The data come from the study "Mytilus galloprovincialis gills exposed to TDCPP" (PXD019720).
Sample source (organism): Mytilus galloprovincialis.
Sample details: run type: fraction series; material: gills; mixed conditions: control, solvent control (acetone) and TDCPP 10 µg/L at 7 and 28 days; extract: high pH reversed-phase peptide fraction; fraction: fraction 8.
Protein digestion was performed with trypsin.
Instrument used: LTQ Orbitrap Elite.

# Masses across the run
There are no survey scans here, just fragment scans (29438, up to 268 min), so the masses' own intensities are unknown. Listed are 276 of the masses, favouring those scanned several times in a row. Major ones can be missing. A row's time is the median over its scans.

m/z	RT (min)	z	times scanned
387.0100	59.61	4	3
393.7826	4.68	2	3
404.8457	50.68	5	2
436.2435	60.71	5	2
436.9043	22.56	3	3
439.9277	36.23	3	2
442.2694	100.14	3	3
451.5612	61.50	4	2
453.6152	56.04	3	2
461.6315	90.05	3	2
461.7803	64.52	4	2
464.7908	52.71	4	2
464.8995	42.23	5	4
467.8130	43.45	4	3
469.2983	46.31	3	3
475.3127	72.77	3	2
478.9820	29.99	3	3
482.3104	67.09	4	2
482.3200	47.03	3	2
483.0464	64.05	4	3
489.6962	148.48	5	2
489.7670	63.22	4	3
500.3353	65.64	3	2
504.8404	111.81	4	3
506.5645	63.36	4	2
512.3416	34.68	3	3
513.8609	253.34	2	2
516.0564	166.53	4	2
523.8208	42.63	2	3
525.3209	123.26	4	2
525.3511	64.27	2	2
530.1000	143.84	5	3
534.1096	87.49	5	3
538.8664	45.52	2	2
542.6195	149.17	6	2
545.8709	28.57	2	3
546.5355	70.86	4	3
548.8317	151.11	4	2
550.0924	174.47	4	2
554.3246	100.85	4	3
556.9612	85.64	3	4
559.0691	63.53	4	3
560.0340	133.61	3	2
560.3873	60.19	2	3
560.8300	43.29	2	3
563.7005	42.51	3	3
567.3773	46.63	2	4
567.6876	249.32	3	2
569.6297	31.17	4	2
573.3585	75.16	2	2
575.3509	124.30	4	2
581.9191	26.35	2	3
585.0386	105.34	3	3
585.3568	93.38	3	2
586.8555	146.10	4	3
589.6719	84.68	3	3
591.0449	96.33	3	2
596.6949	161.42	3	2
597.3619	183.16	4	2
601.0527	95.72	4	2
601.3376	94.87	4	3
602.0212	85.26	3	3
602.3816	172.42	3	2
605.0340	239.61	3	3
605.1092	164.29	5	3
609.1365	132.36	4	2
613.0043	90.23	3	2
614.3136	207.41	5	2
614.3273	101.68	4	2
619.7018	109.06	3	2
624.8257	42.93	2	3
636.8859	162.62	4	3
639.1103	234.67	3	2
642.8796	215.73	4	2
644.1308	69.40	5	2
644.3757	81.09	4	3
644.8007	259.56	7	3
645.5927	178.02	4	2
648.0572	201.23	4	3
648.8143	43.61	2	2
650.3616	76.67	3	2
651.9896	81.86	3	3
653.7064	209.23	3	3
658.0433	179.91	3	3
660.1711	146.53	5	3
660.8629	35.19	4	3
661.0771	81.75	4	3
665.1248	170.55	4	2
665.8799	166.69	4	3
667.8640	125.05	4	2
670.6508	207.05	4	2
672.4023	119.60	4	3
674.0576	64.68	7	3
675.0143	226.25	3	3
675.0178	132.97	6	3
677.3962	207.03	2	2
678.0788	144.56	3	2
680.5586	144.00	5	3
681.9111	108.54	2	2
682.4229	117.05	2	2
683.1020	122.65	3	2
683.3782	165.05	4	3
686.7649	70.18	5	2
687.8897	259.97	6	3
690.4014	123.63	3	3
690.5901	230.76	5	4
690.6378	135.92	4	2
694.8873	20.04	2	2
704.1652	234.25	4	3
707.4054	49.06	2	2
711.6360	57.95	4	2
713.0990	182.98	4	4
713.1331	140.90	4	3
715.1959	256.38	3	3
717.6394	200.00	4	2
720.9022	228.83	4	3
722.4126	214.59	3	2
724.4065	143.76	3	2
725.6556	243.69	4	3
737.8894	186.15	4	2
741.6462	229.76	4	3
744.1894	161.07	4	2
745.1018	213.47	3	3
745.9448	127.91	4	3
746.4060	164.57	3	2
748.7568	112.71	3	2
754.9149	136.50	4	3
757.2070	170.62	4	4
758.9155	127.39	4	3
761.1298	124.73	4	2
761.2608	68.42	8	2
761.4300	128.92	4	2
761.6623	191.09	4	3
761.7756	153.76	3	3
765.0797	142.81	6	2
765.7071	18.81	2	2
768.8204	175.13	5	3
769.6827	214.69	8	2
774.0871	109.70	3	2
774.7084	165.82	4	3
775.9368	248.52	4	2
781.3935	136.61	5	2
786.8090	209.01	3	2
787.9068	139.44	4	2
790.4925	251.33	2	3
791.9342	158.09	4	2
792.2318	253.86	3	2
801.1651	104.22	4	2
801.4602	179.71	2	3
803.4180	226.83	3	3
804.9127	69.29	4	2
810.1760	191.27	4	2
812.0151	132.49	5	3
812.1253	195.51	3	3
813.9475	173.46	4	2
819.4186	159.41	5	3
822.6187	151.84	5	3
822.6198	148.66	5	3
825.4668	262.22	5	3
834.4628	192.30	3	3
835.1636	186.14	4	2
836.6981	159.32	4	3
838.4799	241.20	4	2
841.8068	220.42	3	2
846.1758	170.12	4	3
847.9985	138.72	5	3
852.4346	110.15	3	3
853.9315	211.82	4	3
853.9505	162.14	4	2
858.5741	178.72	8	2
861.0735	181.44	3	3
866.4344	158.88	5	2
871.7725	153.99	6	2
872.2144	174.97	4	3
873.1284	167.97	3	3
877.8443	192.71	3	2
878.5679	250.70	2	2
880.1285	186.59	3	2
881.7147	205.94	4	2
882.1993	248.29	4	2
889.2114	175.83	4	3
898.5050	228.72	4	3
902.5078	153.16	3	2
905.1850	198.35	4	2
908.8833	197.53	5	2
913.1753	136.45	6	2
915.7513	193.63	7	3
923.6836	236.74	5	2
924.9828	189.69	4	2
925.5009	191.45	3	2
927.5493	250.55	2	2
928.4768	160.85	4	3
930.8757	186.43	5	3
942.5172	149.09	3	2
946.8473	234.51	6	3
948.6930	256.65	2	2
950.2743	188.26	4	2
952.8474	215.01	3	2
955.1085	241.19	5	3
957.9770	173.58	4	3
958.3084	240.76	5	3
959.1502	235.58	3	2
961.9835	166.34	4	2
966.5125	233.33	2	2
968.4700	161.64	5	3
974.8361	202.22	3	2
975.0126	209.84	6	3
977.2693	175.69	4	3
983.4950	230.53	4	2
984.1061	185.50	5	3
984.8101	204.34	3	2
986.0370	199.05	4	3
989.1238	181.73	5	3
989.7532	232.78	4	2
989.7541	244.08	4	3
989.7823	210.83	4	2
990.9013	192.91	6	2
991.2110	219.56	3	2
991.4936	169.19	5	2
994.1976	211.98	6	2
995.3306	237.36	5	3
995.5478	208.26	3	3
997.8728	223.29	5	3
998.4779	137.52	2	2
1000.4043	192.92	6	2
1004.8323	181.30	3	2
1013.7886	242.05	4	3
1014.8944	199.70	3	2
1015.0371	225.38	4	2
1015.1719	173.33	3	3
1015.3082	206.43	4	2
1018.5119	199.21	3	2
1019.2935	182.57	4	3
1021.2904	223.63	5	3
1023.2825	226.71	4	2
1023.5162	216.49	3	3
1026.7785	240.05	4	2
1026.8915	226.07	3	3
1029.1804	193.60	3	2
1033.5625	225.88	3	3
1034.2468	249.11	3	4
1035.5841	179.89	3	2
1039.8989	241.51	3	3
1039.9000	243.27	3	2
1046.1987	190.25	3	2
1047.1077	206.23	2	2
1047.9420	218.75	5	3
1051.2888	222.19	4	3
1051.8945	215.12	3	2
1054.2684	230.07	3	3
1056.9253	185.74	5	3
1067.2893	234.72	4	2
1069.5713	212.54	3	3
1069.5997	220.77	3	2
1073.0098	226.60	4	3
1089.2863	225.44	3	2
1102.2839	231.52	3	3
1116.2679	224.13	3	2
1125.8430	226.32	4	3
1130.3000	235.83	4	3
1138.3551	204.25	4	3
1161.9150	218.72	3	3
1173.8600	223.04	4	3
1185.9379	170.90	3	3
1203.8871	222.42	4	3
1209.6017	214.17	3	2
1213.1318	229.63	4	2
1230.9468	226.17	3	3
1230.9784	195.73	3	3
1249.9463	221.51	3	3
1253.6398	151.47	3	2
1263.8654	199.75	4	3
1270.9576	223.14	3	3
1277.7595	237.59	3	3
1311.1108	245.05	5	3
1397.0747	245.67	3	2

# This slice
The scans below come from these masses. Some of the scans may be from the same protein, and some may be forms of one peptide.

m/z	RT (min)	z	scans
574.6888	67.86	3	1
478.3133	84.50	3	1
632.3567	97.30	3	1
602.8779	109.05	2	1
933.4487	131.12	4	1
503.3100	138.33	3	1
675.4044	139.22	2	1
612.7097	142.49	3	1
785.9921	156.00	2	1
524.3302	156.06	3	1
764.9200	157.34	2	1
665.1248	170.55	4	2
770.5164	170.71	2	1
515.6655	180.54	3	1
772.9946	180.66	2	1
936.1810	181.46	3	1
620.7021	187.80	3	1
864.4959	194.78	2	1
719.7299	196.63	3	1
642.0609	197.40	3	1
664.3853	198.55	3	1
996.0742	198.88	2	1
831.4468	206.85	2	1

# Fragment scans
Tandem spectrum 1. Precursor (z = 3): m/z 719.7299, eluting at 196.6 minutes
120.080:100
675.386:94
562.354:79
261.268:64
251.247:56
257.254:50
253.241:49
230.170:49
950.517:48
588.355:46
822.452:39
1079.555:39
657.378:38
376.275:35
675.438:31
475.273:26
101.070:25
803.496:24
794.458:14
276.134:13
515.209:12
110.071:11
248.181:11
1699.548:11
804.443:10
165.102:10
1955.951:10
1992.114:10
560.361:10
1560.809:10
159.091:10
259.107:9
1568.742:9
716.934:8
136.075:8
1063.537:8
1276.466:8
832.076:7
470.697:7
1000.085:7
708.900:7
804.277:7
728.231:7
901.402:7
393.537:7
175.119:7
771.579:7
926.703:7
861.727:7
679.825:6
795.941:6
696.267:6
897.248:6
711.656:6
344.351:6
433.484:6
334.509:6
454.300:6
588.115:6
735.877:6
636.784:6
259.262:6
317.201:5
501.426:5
Peak labels: y(1) (376.28), y(2) (562.35), y(3) (675.44), y(4) (803.50), b(1) (317.20), b(3) (475.27), b(4) (588.36), b(5) (675.39), b(6) (822.45), b(7) (950.52), b(8) (1079.56), b(5)-H2O (657.38), b(6)-H2O (804.44), a(4) (560.36), a(6) (794.46), internal-FQ (276.13), imm(Q) (101.07), imm(F) (120.08), imm(W) (159.09), intact tag (230.17)
Peptide candidates:
1) [+229.1629]-SGTISFQEFQQLWK[+229.1629]	0.99
Protein: EF-hand domain-containing protein (MGAL_10B069027, A0A8B6C1I8)

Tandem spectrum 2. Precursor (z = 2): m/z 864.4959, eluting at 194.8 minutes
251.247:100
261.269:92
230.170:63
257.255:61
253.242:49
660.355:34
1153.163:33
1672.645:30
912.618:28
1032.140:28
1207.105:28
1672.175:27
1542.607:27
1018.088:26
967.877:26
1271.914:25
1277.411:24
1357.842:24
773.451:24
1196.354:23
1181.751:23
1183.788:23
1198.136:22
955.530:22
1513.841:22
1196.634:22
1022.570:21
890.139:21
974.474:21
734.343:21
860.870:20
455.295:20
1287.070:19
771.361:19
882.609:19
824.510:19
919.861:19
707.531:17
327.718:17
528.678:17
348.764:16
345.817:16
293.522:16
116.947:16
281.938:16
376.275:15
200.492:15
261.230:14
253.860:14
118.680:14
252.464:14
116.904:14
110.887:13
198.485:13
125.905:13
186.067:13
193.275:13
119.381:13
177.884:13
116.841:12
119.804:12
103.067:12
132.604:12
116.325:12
Peak labels: y(1) (376.28), y(5) (824.51), y(6) (955.53), b(4) (660.36), b(5) (773.45), intact tag (230.17)
Peptide candidates:
1) [+229.1629]-MGIEIMSFTIK[+229.1629]	0.50
Protein: Flotillin (MGAL_10B054607, A0A8B6BIE8), if the peptide is right

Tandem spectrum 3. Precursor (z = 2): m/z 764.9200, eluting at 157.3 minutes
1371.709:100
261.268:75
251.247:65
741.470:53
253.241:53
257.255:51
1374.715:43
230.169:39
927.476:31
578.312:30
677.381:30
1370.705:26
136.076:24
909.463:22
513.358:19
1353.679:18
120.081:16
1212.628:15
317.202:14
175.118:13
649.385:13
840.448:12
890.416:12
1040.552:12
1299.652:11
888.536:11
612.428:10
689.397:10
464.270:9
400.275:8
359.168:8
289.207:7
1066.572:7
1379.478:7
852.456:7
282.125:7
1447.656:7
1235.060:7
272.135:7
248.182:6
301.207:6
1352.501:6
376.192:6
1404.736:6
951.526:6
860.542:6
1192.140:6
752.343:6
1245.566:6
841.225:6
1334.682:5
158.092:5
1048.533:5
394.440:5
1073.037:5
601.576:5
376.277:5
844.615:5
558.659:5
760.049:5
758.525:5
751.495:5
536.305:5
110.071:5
Peak labels: y(1) (175.12), y(3) (376.19), y(6) (689.40), y(7) (852.46), y(8) (951.53), y(10) (1212.63), b(1) (317.20), b(2) (464.27), b(3) (578.31), b(4) (677.38), b(5) (840.45), b(6) (927.48), b(7) (1040.55), y(1)-NH3 (158.09), y(2)-NH3 (272.14), y(3)-NH3 (359.17), y(9)-NH3 (1048.53), b(6)-H2O (909.46), a(1) (289.21), a(4) (649.39), imm(F) (120.08), imm(Y) (136.08), intact tag (230.17)
Peptide candidates:
1) [+229.1629]-SFNVYSIISNR	0.99
Protein: TLDc domain-containing protein (MGAL_10B090142, A0A8B6D4H3)

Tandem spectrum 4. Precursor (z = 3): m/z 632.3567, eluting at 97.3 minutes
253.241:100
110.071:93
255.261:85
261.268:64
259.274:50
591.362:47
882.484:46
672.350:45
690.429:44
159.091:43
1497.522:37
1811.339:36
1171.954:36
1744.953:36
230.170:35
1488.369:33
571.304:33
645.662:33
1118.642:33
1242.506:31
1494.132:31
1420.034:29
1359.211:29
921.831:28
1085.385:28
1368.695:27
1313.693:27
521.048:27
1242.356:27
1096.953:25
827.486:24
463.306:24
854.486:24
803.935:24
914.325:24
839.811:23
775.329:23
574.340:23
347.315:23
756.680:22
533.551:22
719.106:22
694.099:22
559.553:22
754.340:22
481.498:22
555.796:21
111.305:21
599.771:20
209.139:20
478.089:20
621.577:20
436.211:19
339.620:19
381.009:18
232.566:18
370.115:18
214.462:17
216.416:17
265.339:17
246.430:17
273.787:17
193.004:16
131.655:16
Peak labels: y(2) (463.31), y(3) (591.36), y(4) (690.43), y(5) (827.49), b(5) (571.30), b(6) (672.35), b(8) (882.48), y(3)-NH3 (574.34), a(8) (854.49), imm(H) (110.07), imm(W) (159.09), intact tag (230.17)
Peptide candidates:
1) [+229.1629]-GTGGS[-18.0106]TPLWHVQSK[+229.1629]	0.55
2) [+229.1629]-GT[-18.0106]GGSTPLWHVQSK[+229.1629]	0.25
3) [+229.1629]-GTGGST[-18.0106]PLWHVQSK[+229.1629]	0.10
Same sequence; the site is what is uncertain.
Protein: SCO-spondin (MGAL_10B040589, A0A8B6DPQ0)

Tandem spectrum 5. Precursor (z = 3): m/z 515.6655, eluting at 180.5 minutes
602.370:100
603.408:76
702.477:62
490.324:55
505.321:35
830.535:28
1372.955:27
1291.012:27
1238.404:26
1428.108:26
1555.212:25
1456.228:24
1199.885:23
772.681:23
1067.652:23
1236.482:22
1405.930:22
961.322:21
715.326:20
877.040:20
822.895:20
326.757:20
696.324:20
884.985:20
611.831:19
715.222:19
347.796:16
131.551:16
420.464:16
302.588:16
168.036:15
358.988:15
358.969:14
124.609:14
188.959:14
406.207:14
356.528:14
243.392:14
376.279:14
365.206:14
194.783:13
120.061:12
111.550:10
Peak labels: y(1) (376.28), y(2) (505.32), y(3) (602.37), b(2) (490.32), b(3) (603.41), b(4) (702.48), b(5) (830.54)
Peptide candidates:
1) [+229.1629]-LFLVQLPEK[+229.1629]	0.99
Protein: Cleavage and polyadenylation specificity factor subunit 5 (MGAL_10B010770, A0A8B6C639)

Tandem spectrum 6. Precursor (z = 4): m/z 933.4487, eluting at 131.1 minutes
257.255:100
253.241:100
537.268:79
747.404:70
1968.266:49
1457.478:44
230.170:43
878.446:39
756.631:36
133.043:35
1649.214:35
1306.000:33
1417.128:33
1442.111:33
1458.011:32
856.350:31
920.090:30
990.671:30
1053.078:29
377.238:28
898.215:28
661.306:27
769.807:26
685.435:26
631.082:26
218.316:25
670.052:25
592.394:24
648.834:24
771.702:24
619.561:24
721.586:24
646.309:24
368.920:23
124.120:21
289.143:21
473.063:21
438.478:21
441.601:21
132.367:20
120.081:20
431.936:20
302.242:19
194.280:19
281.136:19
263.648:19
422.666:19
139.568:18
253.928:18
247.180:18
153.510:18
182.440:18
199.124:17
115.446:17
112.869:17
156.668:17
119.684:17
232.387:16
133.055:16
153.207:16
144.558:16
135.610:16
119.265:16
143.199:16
Peak labels: y(5) (661.31), b(1) (377.24), b(2) (537.27), b(4) (747.40), b(5) (878.45), imm(F) (120.08), imm(C(cam)) (133.04), intact tag (230.17)
Peptide candidates:
1) [+229.1629]-FC[+57.0215]PIMC[+57.0215]PYGYEYK[+229.1629]AC[+57.0215]GK[+229.1629]PC[+57.0215]PQTC[+57.0215]R	0.60
Protein: SCO-spondin (MGAL_10B040589, A0A8B6DPQ0), if the peptide is right

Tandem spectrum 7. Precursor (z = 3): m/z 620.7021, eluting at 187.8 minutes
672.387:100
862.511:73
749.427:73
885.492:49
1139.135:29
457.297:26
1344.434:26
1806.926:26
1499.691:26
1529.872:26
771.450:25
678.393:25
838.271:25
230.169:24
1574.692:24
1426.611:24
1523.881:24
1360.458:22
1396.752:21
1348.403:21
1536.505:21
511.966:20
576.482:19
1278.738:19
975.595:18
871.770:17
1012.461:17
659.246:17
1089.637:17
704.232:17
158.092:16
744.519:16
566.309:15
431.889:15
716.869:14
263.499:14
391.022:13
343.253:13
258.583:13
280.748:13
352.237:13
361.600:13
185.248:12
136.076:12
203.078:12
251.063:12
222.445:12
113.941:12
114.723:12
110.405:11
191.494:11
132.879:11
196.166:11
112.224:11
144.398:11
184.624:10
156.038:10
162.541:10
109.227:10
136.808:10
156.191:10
Peak labels: y(5) (678.39), y(6) (749.43), y(7) (862.51), y(8) (975.60), y(9) (1089.64), b(1) (343.25), b(2) (457.30), b(4) (672.39), b(5) (771.45), b(6) (885.49), y(1)-NH3 (158.09), imm(Y) (136.08), intact tag (230.17)
Peptide candidates:
1) [+229.1629]-INTNVNILALYNLR	0.99
Protein: TLDc domain-containing protein (MGAL_10B090142, A0A8B6D4H3)

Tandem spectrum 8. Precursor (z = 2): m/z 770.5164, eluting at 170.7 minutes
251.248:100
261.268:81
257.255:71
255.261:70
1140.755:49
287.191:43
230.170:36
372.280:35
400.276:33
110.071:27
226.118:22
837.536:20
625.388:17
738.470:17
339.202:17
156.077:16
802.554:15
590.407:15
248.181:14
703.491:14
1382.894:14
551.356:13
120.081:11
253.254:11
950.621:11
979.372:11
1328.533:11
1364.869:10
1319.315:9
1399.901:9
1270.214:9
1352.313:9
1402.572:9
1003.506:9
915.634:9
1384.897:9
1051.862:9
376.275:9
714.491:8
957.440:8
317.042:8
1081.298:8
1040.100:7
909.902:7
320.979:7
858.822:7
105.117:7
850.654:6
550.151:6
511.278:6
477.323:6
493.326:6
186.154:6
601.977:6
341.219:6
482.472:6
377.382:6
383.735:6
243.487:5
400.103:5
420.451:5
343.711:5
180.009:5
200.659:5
Peak labels: y(1) (376.28), y(2) (477.32), y(3) (590.41), y(4) (703.49), y(5) (802.55), y(6) (915.63), y(8) (1140.76), b(1) (287.19), b(2) (400.28), b(4) (625.39), b(5) (738.47), b(6) (837.54), b(7) (950.62), a(2) (372.28), internal-IPQ (339.20), internal-QIV (341.22), internal-PQIVL (551.36), intact tag (230.17)
Peptide candidates:
1) [+229.1629]-GIPQIVLLTK[+229.1629]	0.90
2) [+229.1629]-GIPQLVLLTK[+229.1629]	0.05
Leucine and isoleucine cannot be told apart here.
Protein: a variant or close relative of TLDc domain-containing protein (MGAL_10B090142, A0A8B6D4H3)

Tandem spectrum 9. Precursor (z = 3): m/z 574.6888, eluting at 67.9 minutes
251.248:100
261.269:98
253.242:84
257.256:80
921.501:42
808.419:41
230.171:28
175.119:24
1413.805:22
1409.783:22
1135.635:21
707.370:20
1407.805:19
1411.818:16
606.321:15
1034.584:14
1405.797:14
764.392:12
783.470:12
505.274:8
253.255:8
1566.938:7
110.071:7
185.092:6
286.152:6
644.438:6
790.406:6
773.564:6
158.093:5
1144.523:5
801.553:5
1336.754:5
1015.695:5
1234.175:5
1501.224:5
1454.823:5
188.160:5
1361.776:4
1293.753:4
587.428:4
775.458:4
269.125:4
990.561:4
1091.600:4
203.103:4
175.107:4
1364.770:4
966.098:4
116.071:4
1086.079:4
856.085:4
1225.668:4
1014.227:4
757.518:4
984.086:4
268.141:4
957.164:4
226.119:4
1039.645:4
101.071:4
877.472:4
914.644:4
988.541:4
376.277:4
Peak labels: y(1) (175.12), y(4) (505.27), y(5) (606.32), y(6) (707.37), y(7) (808.42), y(8) (921.50), y(9) (1034.58), y(10) (1135.64), b(1) (587.43), b(4) (914.64), b(5) (1015.70), y(1)-NH3 (158.09), y(2)-NH3 (286.15), y(7)-H2O (790.41), a(3) (773.56), imm(Q) (101.07), intact tag (230.17)
Peptide candidates:
1) [+229.1629]-K[+229.1629]TIITTTTTQR	0.99
Protein: Lamin B (MGAL_10B030651, A0A8B6EC67)

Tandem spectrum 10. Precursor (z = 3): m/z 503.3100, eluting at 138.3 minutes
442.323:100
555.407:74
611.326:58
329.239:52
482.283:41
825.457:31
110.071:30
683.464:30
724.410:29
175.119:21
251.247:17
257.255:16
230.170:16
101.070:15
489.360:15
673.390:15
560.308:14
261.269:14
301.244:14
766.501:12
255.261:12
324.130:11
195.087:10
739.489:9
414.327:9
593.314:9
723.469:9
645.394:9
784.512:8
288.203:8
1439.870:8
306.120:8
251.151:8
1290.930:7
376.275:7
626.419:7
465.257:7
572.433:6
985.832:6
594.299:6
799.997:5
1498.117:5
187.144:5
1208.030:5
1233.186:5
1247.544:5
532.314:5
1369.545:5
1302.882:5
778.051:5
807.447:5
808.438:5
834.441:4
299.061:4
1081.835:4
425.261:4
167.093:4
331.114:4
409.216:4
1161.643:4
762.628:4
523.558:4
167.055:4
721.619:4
Peak labels: y(1) (175.12), y(2) (288.20), y(3) (425.26), y(4) (482.28), y(5) (611.33), y(6) (724.41), y(7) (825.46), b(1) (329.24), b(2) (442.32), b(3) (555.41), b(4) (683.46), b(5) (784.51), y(4)-NH3 (465.26), y(5)-H2O (593.31), y(5)-NH3 (594.30), y(7)-H2O (807.45), y(7)-NH3 (808.44), b(5)-H2O (766.50), a(1) (301.24), a(2) (414.33), internal-GH-CO (167.09), internal-GH (195.09), internal-HL (251.15), internal-EGH-H2O (306.12), internal-EGH (324.13), imm(Q) (101.07), imm(H) (110.07), intact tag (230.17)
Peptide candidates:
1) [+229.1629]-VILQTLEGHLR	0.99
Protein: Flotillin (MGAL_10B054607, A0A8B6BIE8)

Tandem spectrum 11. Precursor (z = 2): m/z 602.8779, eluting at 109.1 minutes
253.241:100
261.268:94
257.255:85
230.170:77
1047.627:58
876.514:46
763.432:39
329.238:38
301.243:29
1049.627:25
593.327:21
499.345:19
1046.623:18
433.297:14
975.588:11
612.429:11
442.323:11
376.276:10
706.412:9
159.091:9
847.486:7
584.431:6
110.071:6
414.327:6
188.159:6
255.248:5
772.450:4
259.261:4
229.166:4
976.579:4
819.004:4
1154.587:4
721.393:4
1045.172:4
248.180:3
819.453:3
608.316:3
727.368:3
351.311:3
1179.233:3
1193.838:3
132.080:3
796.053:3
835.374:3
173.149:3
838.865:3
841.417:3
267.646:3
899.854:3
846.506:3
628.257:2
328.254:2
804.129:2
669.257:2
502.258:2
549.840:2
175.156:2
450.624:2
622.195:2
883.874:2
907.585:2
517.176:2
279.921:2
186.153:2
Peak labels: y(1) (376.28), y(2) (433.30), y(3) (593.33), y(4) (706.41), y(5) (763.43), y(6) (876.51), b(1) (329.24), b(2) (442.32), b(3) (499.35), b(4) (612.43), a(1) (301.24), a(2) (414.33), a(4) (584.43), intact tag (230.17)
Peptide candidates:
1) [+229.1629]-VIGLC[+57.0215]GK[+229.1629]	0.99
Protein: SCO-spondin (MGAL_10B040589, A0A8B6DPQ0)

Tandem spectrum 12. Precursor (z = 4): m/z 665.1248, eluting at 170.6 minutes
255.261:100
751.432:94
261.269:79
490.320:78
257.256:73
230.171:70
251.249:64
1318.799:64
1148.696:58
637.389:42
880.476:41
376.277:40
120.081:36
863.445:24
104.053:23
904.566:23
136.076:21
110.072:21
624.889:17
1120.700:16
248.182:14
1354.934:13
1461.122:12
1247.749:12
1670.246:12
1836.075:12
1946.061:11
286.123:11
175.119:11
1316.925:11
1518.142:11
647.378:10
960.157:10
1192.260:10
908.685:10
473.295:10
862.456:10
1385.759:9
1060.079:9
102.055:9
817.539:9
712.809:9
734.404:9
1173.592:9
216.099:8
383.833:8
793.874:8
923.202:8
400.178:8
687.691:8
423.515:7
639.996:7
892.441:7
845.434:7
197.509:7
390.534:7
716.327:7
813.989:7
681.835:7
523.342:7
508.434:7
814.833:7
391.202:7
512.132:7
Peak labels: y(1) (376.28), y(2) (490.32), y(3) (637.39), y(4) (751.43), y(5) (880.48), b(3) (817.54), b(4) (904.57), b(6) (1148.70), b(8) (1318.80), y(2)-NH3 (473.30), y(4)-NH3 (734.40), y(5)-H2O (862.46), y(5)-NH3 (863.45), a(6) (1120.70), internal-TN (216.10), imm(E) (102.06), imm(M) (104.05), imm(F) (120.08), intact tag (230.17)
Peptide candidates:
1) [+229.1629]-K[+229.1629]VMSPFVAMTNIENFNK[+229.1629]	0.99
Protein: Transgelin-like protein-6 (A0A0K0YB42)

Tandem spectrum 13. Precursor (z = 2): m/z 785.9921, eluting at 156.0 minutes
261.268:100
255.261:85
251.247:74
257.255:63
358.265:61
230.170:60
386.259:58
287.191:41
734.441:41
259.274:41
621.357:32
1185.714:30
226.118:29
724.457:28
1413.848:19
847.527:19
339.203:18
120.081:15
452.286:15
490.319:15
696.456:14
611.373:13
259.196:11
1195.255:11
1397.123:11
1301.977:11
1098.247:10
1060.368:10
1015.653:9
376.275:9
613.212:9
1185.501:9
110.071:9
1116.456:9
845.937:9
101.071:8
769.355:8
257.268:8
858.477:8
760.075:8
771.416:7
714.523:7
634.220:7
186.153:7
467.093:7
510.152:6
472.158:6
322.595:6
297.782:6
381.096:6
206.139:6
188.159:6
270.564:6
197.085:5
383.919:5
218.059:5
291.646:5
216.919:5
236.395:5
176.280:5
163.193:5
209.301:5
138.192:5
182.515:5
Peak labels: y(1) (376.28), y(2) (490.32), y(3) (621.36), y(4) (734.44), y(5) (847.53), y(8) (1185.71), b(1) (287.19), b(2) (386.26), b(4) (611.37), b(5) (724.46), a(1) (259.20), a(2) (358.27), a(5) (696.46), internal-PQL (339.20), internal-PQLI (452.29), imm(Q) (101.07), intact tag (230.17)
Peptide candidates:
1) [+229.1629]-GVPQLILMNK[+229.1629]	0.99
Protein: TLDc domain-containing protein (MGAL_10B090142, A0A8B6D4H3)

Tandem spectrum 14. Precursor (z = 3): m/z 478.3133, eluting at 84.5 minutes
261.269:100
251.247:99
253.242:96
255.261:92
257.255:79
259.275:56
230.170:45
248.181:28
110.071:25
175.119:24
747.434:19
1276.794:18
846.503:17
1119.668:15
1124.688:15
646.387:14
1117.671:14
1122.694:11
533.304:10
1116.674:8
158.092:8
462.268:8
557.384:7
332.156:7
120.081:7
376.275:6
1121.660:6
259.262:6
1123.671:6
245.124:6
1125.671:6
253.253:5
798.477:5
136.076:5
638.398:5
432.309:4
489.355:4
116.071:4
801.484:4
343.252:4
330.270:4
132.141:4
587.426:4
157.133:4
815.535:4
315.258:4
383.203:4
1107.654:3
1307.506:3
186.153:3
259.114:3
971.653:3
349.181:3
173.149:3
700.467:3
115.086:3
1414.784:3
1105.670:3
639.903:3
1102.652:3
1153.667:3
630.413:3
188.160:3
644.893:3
Peak labels: y(1) (175.12), y(3) (349.18), y(4) (462.27), y(5) (533.30), y(6) (646.39), y(7) (747.43), y(8) (846.50), b(1) (587.43), y(1)-NH3 (158.09), y(2)-NH3 (245.12), y(3)-NH3 (332.16), intact tag (230.17)
Peptide candidates:
1) [+229.1629]-K[+229.1629]VTLALSSR	0.90
Protein: Coiled-coil domain-containing protein 40 (MGAL_10B003440, A0A8B6EYH3)

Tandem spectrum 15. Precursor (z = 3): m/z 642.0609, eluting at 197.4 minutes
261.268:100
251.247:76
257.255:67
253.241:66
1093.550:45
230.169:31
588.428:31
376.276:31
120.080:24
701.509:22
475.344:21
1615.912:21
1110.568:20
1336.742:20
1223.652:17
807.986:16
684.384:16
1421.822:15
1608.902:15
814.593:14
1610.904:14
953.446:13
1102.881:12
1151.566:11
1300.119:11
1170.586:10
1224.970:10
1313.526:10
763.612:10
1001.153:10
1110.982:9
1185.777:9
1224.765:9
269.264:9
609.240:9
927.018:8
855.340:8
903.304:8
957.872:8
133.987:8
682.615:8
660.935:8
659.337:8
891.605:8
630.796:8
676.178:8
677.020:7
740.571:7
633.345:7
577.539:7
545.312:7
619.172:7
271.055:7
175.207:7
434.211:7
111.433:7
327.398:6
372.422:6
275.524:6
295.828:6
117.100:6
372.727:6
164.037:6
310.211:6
Peak labels: y(1) (376.28), y(2) (475.34), y(3) (588.43), y(4) (701.51), y(5) (814.59), b(3) (545.31), b(7) (1110.57), b(8) (1223.65), b(9) (1336.74), b(4)-NH3 (684.38), b(7)-NH3 (1093.55), imm(F) (120.08), intact tag (230.17)
Peptide candidates:
1) [+229.1629]-LSDRFFDILLVK[+229.1629]	0.99
Protein: EF-hand domain-containing protein (MGAL_10B069027, A0A8B6C1I8)

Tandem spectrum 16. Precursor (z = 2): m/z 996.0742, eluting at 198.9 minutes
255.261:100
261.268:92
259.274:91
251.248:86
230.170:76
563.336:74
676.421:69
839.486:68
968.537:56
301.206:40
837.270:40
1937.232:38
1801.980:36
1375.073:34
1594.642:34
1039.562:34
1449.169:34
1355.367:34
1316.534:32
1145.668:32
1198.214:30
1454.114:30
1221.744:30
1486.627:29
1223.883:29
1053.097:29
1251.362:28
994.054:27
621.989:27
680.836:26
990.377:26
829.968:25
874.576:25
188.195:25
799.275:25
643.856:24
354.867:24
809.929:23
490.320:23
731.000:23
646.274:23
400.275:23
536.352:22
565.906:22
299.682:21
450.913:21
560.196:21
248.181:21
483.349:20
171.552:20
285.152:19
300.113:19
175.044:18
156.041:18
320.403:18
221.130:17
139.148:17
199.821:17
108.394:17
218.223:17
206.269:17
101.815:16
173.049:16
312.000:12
Peak labels: y(2) (490.32), y(6) (968.54), b(1) (301.21), b(2) (400.28), b(3) (563.34), b(4) (676.42), b(5) (839.49), intact tag (230.17)
Peptide candidates:
1) [+229.1629]-AVYIYLAPYFANK[+229.1629]	0.99
Protein: SCO-spondin (MGAL_10B040589, A0A8B6DPQ0)

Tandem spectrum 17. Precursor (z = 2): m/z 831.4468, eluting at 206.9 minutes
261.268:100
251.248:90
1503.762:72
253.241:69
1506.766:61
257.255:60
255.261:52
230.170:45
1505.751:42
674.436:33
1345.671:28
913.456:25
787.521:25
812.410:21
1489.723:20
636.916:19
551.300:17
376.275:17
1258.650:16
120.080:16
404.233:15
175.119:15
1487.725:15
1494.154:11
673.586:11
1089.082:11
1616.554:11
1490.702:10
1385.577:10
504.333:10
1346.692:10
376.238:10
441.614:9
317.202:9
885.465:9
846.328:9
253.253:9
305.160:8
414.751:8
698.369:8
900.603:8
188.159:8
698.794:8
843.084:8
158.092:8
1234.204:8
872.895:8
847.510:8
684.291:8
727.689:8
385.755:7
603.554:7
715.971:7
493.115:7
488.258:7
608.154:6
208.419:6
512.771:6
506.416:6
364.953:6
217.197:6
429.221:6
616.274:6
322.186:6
Peak labels: y(1) (175.12), y(2) (322.19), y(10) (1258.65), b(1) (317.20), b(2) (404.23), b(3) (551.30), b(4) (698.37), b(5) (812.41), b(6) (913.46), y(1)-NH3 (158.09), y(2)-NH3 (305.16), a(2) (376.24), a(6) (885.47), imm(F) (120.08), intact tag (230.17)
Peptide candidates:
1) [+229.1629]-SSFFNTLNSLFR	0.65
2) [+229.1629]-SSFFNTINSIFR	0.35
Leucine and isoleucine cannot be told apart here.
Protein: TLDc domain-containing protein (MGAL_10B090142, A0A8B6D4H3)

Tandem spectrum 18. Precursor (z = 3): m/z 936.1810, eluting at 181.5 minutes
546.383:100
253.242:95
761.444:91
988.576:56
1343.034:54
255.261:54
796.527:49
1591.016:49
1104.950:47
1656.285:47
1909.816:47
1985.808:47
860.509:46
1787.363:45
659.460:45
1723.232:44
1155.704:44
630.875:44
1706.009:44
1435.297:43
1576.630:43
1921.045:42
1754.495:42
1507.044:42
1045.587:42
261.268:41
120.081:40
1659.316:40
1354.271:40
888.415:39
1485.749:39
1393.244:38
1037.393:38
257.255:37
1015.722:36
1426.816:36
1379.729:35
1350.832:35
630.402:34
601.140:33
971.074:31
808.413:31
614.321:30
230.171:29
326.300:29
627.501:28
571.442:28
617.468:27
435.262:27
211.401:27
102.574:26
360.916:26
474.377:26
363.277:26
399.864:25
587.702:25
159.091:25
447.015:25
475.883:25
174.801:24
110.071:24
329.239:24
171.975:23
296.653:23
Peak labels: y(3) (546.38), y(4) (659.46), y(5) (796.53), b(1) (329.24), b(4) (630.40), b(5) (761.44), b(6) (860.51), b(7) (988.58), b(8) (1045.59), imm(H) (110.07), imm(F) (120.08), intact tag (230.17)
Peptide candidates:
1) [+229.1629]-VTSIMVQGGSN[+0.9840]GFVQQFHIGIK[+229.1629]	0.80
Protein: SCO-spondin (MGAL_10B040589, A0A8B6DPQ0), if the peptide is right

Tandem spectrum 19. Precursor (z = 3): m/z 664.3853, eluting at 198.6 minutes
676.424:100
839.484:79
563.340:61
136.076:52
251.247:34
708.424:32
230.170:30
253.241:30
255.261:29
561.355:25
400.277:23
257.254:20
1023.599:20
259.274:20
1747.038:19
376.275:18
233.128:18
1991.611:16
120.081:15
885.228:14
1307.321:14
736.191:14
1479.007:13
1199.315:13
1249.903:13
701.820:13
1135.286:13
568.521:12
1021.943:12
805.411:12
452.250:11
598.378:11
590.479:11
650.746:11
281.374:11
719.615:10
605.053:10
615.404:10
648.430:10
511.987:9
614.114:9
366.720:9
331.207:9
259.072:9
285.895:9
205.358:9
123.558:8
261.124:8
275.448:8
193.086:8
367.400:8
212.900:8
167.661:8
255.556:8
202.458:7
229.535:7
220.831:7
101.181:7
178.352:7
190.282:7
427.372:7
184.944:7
Same neutral mass as scan 16, in a different charge state and at about the same time. Recurring here: that scan's b(2), b(3), b(4) and b(5).
Peak labels: y(1) (376.28), y(3) (561.36), y(4) (708.42), b(2) (400.28), b(3) (563.34), b(4) (676.42), b(5) (839.48), b(7) (1023.60), a(4) (648.43), internal-PY-CO (233.13), internal-PY (261.12), imm(F) (120.08), imm(Y) (136.08), intact tag (230.17)
Peptide candidates:
1) [+229.1629]-AVYIYLAPYFANK[+229.1629]	0.99
Protein: SCO-spondin (MGAL_10B040589, A0A8B6DPQ0)

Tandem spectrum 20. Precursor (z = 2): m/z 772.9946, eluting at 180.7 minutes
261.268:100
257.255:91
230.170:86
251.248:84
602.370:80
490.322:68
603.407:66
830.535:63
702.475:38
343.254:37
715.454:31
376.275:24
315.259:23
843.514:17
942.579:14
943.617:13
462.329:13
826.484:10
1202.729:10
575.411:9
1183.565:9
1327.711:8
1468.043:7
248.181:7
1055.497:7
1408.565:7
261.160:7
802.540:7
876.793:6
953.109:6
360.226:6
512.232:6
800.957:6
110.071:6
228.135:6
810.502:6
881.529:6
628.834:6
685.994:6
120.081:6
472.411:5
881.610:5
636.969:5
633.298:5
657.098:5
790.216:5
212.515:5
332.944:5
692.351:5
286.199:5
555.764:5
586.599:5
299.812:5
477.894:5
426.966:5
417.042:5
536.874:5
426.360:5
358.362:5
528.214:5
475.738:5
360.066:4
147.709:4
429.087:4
The same neutral mass as scan 5, at another charge and at about the same time. Shared peaks include that scan's b(2), b(3), b(4), b(5), y(1) and y(3).
Peak labels: y(1) (376.28), y(3) (602.37), y(4) (715.45), y(5) (843.51), y(6) (942.58), y(8) (1202.73), b(1) (343.25), b(2) (490.32), b(3) (603.41), b(4) (702.48), b(5) (830.54), b(6) (943.62), y(5)-NH3 (826.48), a(1) (315.26), a(2) (462.33), a(3) (575.41), a(5) (802.54), internal-VQ (228.14), internal-FL (261.16), internal-FLV (360.23), imm(F) (120.08), intact tag (230.17)
Peptide candidates:
1) [+229.1629]-LFLVQLPEK[+229.1629]	0.99
Protein: Cleavage and polyadenylation specificity factor subunit 5 (MGAL_10B010770, A0A8B6C639)

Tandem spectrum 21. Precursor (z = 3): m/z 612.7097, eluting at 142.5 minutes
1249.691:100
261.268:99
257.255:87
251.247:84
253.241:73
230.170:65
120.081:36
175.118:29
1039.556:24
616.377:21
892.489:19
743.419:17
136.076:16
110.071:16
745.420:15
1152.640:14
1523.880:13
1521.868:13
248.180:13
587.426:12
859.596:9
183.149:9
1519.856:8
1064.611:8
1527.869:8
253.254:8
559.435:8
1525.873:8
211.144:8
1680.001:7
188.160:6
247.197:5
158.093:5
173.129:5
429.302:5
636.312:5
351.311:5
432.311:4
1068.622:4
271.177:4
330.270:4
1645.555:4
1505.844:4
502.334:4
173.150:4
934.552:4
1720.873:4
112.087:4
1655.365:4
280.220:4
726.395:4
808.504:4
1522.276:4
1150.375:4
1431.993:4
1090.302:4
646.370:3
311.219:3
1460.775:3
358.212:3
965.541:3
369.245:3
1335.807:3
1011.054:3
Peak labels: y(1) (175.12), y(4) (502.33), y(6) (616.38), y(7) (745.42), y(8) (892.49), y(9) (1039.56), y(10) (1152.64), y(11) (1249.69), b(1) (587.43), y(1)-NH3 (158.09), y(2)-NH3 (271.18), a(1) (559.44), internal-PLF (358.21), imm(R-NH3) (112.09), imm(F) (120.08), intact tag (230.17)
Peptide candidates:
1) [+229.1629]-K[+229.1629]PLFFEGGTILR	0.99
Protein: 5'-nucleotidase (MGAL_10B049429, A0A8B6F3T1)

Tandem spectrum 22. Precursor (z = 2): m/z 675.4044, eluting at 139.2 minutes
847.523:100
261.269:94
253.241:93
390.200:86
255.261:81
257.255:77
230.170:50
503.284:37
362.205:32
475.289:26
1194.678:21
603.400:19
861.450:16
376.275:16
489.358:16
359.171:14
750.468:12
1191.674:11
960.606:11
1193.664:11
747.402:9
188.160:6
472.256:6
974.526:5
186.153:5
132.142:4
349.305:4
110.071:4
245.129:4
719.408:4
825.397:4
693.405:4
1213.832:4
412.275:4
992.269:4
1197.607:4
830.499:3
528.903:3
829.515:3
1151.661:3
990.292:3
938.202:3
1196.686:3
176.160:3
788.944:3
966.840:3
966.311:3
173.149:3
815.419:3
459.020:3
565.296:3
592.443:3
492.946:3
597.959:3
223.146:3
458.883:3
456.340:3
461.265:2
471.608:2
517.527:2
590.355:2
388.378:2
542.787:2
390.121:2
Peak labels: y(1) (376.28), y(2) (489.36), y(3) (603.40), y(4) (750.47), y(5) (847.52), y(6) (960.61), b(1) (390.20), b(2) (503.28), b(4) (747.40), b(5) (861.45), b(6) (974.53), y(5)-NH3 (830.50), a(1) (362.21), a(2) (475.29), a(4) (719.41), internal-PFN (359.17), internal-IPFN (472.26), intact tag (230.17)
Peptide candidates:
1) [+229.1629]-C[+57.0215]IPFNLK[+229.1629]	0.99
Protein: SCO-spondin (MGAL_10B040589, A0A8B6DPQ0)

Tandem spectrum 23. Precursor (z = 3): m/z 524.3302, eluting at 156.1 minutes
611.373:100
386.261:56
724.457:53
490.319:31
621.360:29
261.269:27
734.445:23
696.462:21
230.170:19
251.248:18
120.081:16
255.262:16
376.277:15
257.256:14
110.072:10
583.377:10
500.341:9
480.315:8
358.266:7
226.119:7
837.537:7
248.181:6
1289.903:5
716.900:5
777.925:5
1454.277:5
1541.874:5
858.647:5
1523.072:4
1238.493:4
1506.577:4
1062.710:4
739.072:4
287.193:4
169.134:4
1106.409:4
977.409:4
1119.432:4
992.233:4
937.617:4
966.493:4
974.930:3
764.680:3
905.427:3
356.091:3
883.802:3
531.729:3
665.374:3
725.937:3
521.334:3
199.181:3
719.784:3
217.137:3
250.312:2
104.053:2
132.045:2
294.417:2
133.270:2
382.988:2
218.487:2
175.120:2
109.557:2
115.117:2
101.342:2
Same neutral mass as scan 13, at another charge and at about the same time. Recurring here: scan 13's b(1), b(2), b(4), b(5), y(1), y(2), y(3) and y(4).
Peak labels: y(1) (376.28), y(2) (490.32), y(3) (621.36), y(4) (734.45), b(1) (287.19), b(2) (386.26), b(4) (611.37), b(5) (724.46), b(6) (837.54), a(2) (358.27), a(4) (583.38), a(5) (696.46), internal-PQ (226.12), imm(M) (104.05), intact tag (230.17)
Peptide candidates:
1) [+229.1629]-GVPQLILMNK[+229.1629]	0.99
Protein: TLDc domain-containing protein (MGAL_10B090142, A0A8B6D4H3)

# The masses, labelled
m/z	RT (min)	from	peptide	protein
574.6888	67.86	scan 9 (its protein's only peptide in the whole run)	[+229.1629]-K[+229.1629]TIITTTTTQR	Lamin B (A0A8B6EC67) (rests on one peptide)
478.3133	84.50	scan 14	[+229.1629]-K[+229.1629]VTLALSSR	Coiled-coil domain-containing protein 40 (A0A8B6EYH3)
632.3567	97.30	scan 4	[+229.1629]-GTGGS[-18.0106]TPLWHVQSK[+229.1629] (site uncertain)	SCO-spondin (A0A8B6DPQ0)
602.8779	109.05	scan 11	[+229.1629]-VIGLC[+57.0215]GK[+229.1629]	SCO-spondin (A0A8B6DPQ0)
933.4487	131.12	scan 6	[+229.1629]-FC[+57.0215]PIMC[+57.0215]PYGYEYK[+229.1629]AC[+57.0215]GK[+229.1629]PC[+57.0215]PQTC[+57.0215]R (uncertain)	SCO-spondin (A0A8B6DPQ0), if the peptide is right
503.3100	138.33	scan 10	[+229.1629]-VILQTLEGHLR	Flotillin (A0A8B6BIE8)
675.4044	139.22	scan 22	[+229.1629]-C[+57.0215]IPFNLK[+229.1629]	SCO-spondin (A0A8B6DPQ0)
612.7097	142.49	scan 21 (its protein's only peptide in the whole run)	[+229.1629]-K[+229.1629]PLFFEGGTILR	5'-nucleotidase (A0A8B6F3T1) (rests on one peptide)
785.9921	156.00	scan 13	[+229.1629]-GVPQLILMNK[+229.1629]	TLDc domain-containing protein (A0A8B6D4H3)
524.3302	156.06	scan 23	[+229.1629]-GVPQLILMNK[+229.1629]	TLDc domain-containing protein (A0A8B6D4H3)
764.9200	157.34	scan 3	[+229.1629]-SFNVYSIISNR	TLDc domain-containing protein (A0A8B6D4H3)
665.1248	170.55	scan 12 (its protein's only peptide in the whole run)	[+229.1629]-K[+229.1629]VMSPFVAMTNIENFNK[+229.1629]	Transgelin-like protein-6 (A0A0K0YB42) (rests on one peptide)
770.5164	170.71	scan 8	[+229.1629]-GIPQIVLLTK[+229.1629]	a variant or close relative of TLDc domain-containing protein (A0A8B6D4H3)
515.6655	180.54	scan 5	[+229.1629]-LFLVQLPEK[+229.1629]	Cleavage and polyadenylation specificity factor subunit 5 (A0A8B6C639)
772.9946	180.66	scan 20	[+229.1629]-LFLVQLPEK[+229.1629]	Cleavage and polyadenylation specificity factor subunit 5 (A0A8B6C639)
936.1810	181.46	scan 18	[+229.1629]-VTSIMVQGGSN[+0.9840]GFVQQFHIGIK[+229.1629] (uncertain)	SCO-spondin (A0A8B6DPQ0), if the peptide is right
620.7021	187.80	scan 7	[+229.1629]-INTNVNILALYNLR	TLDc domain-containing protein (A0A8B6D4H3)
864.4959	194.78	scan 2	[+229.1629]-MGIEIMSFTIK[+229.1629] (uncertain)	Flotillin (A0A8B6BIE8), if the peptide is right
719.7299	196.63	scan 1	[+229.1629]-SGTISFQEFQQLWK[+229.1629]	EF-hand domain-containing protein (A0A8B6C1I8)
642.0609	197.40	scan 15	[+229.1629]-LSDRFFDILLVK[+229.1629]	EF-hand domain-containing protein (A0A8B6C1I8)
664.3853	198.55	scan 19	[+229.1629]-AVYIYLAPYFANK[+229.1629]	SCO-spondin (A0A8B6DPQ0)
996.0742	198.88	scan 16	[+229.1629]-AVYIYLAPYFANK[+229.1629]	SCO-spondin (A0A8B6DPQ0)
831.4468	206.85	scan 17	[+229.1629]-SSFFNTLNSLFR (I or L uncertain)	TLDc domain-containing protein (A0A8B6D4H3)

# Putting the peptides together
- Scans 1 and 15: 2 peptides of EF-hand domain-containing protein (MGAL_10B069027, A0A8B6C1I8). These scans cover residues 55-68 and 104-115 of its 170 residues.
- Scans 3, 7, 8, 13, 17 and 23: 5 peptides of TLDc domain-containing protein (MGAL_10B090142, A0A8B6D4H3) or of its close relatives.
- Scans 4, 11, 16, 19 and 22: 4 peptides of SCO-spondin (MGAL_10B040589, A0A8B6DPQ0). These scans cover residues 261-274, 732-751 and 1594-1600 of its 4032 residues. Scans 6 and 18 may belong here too.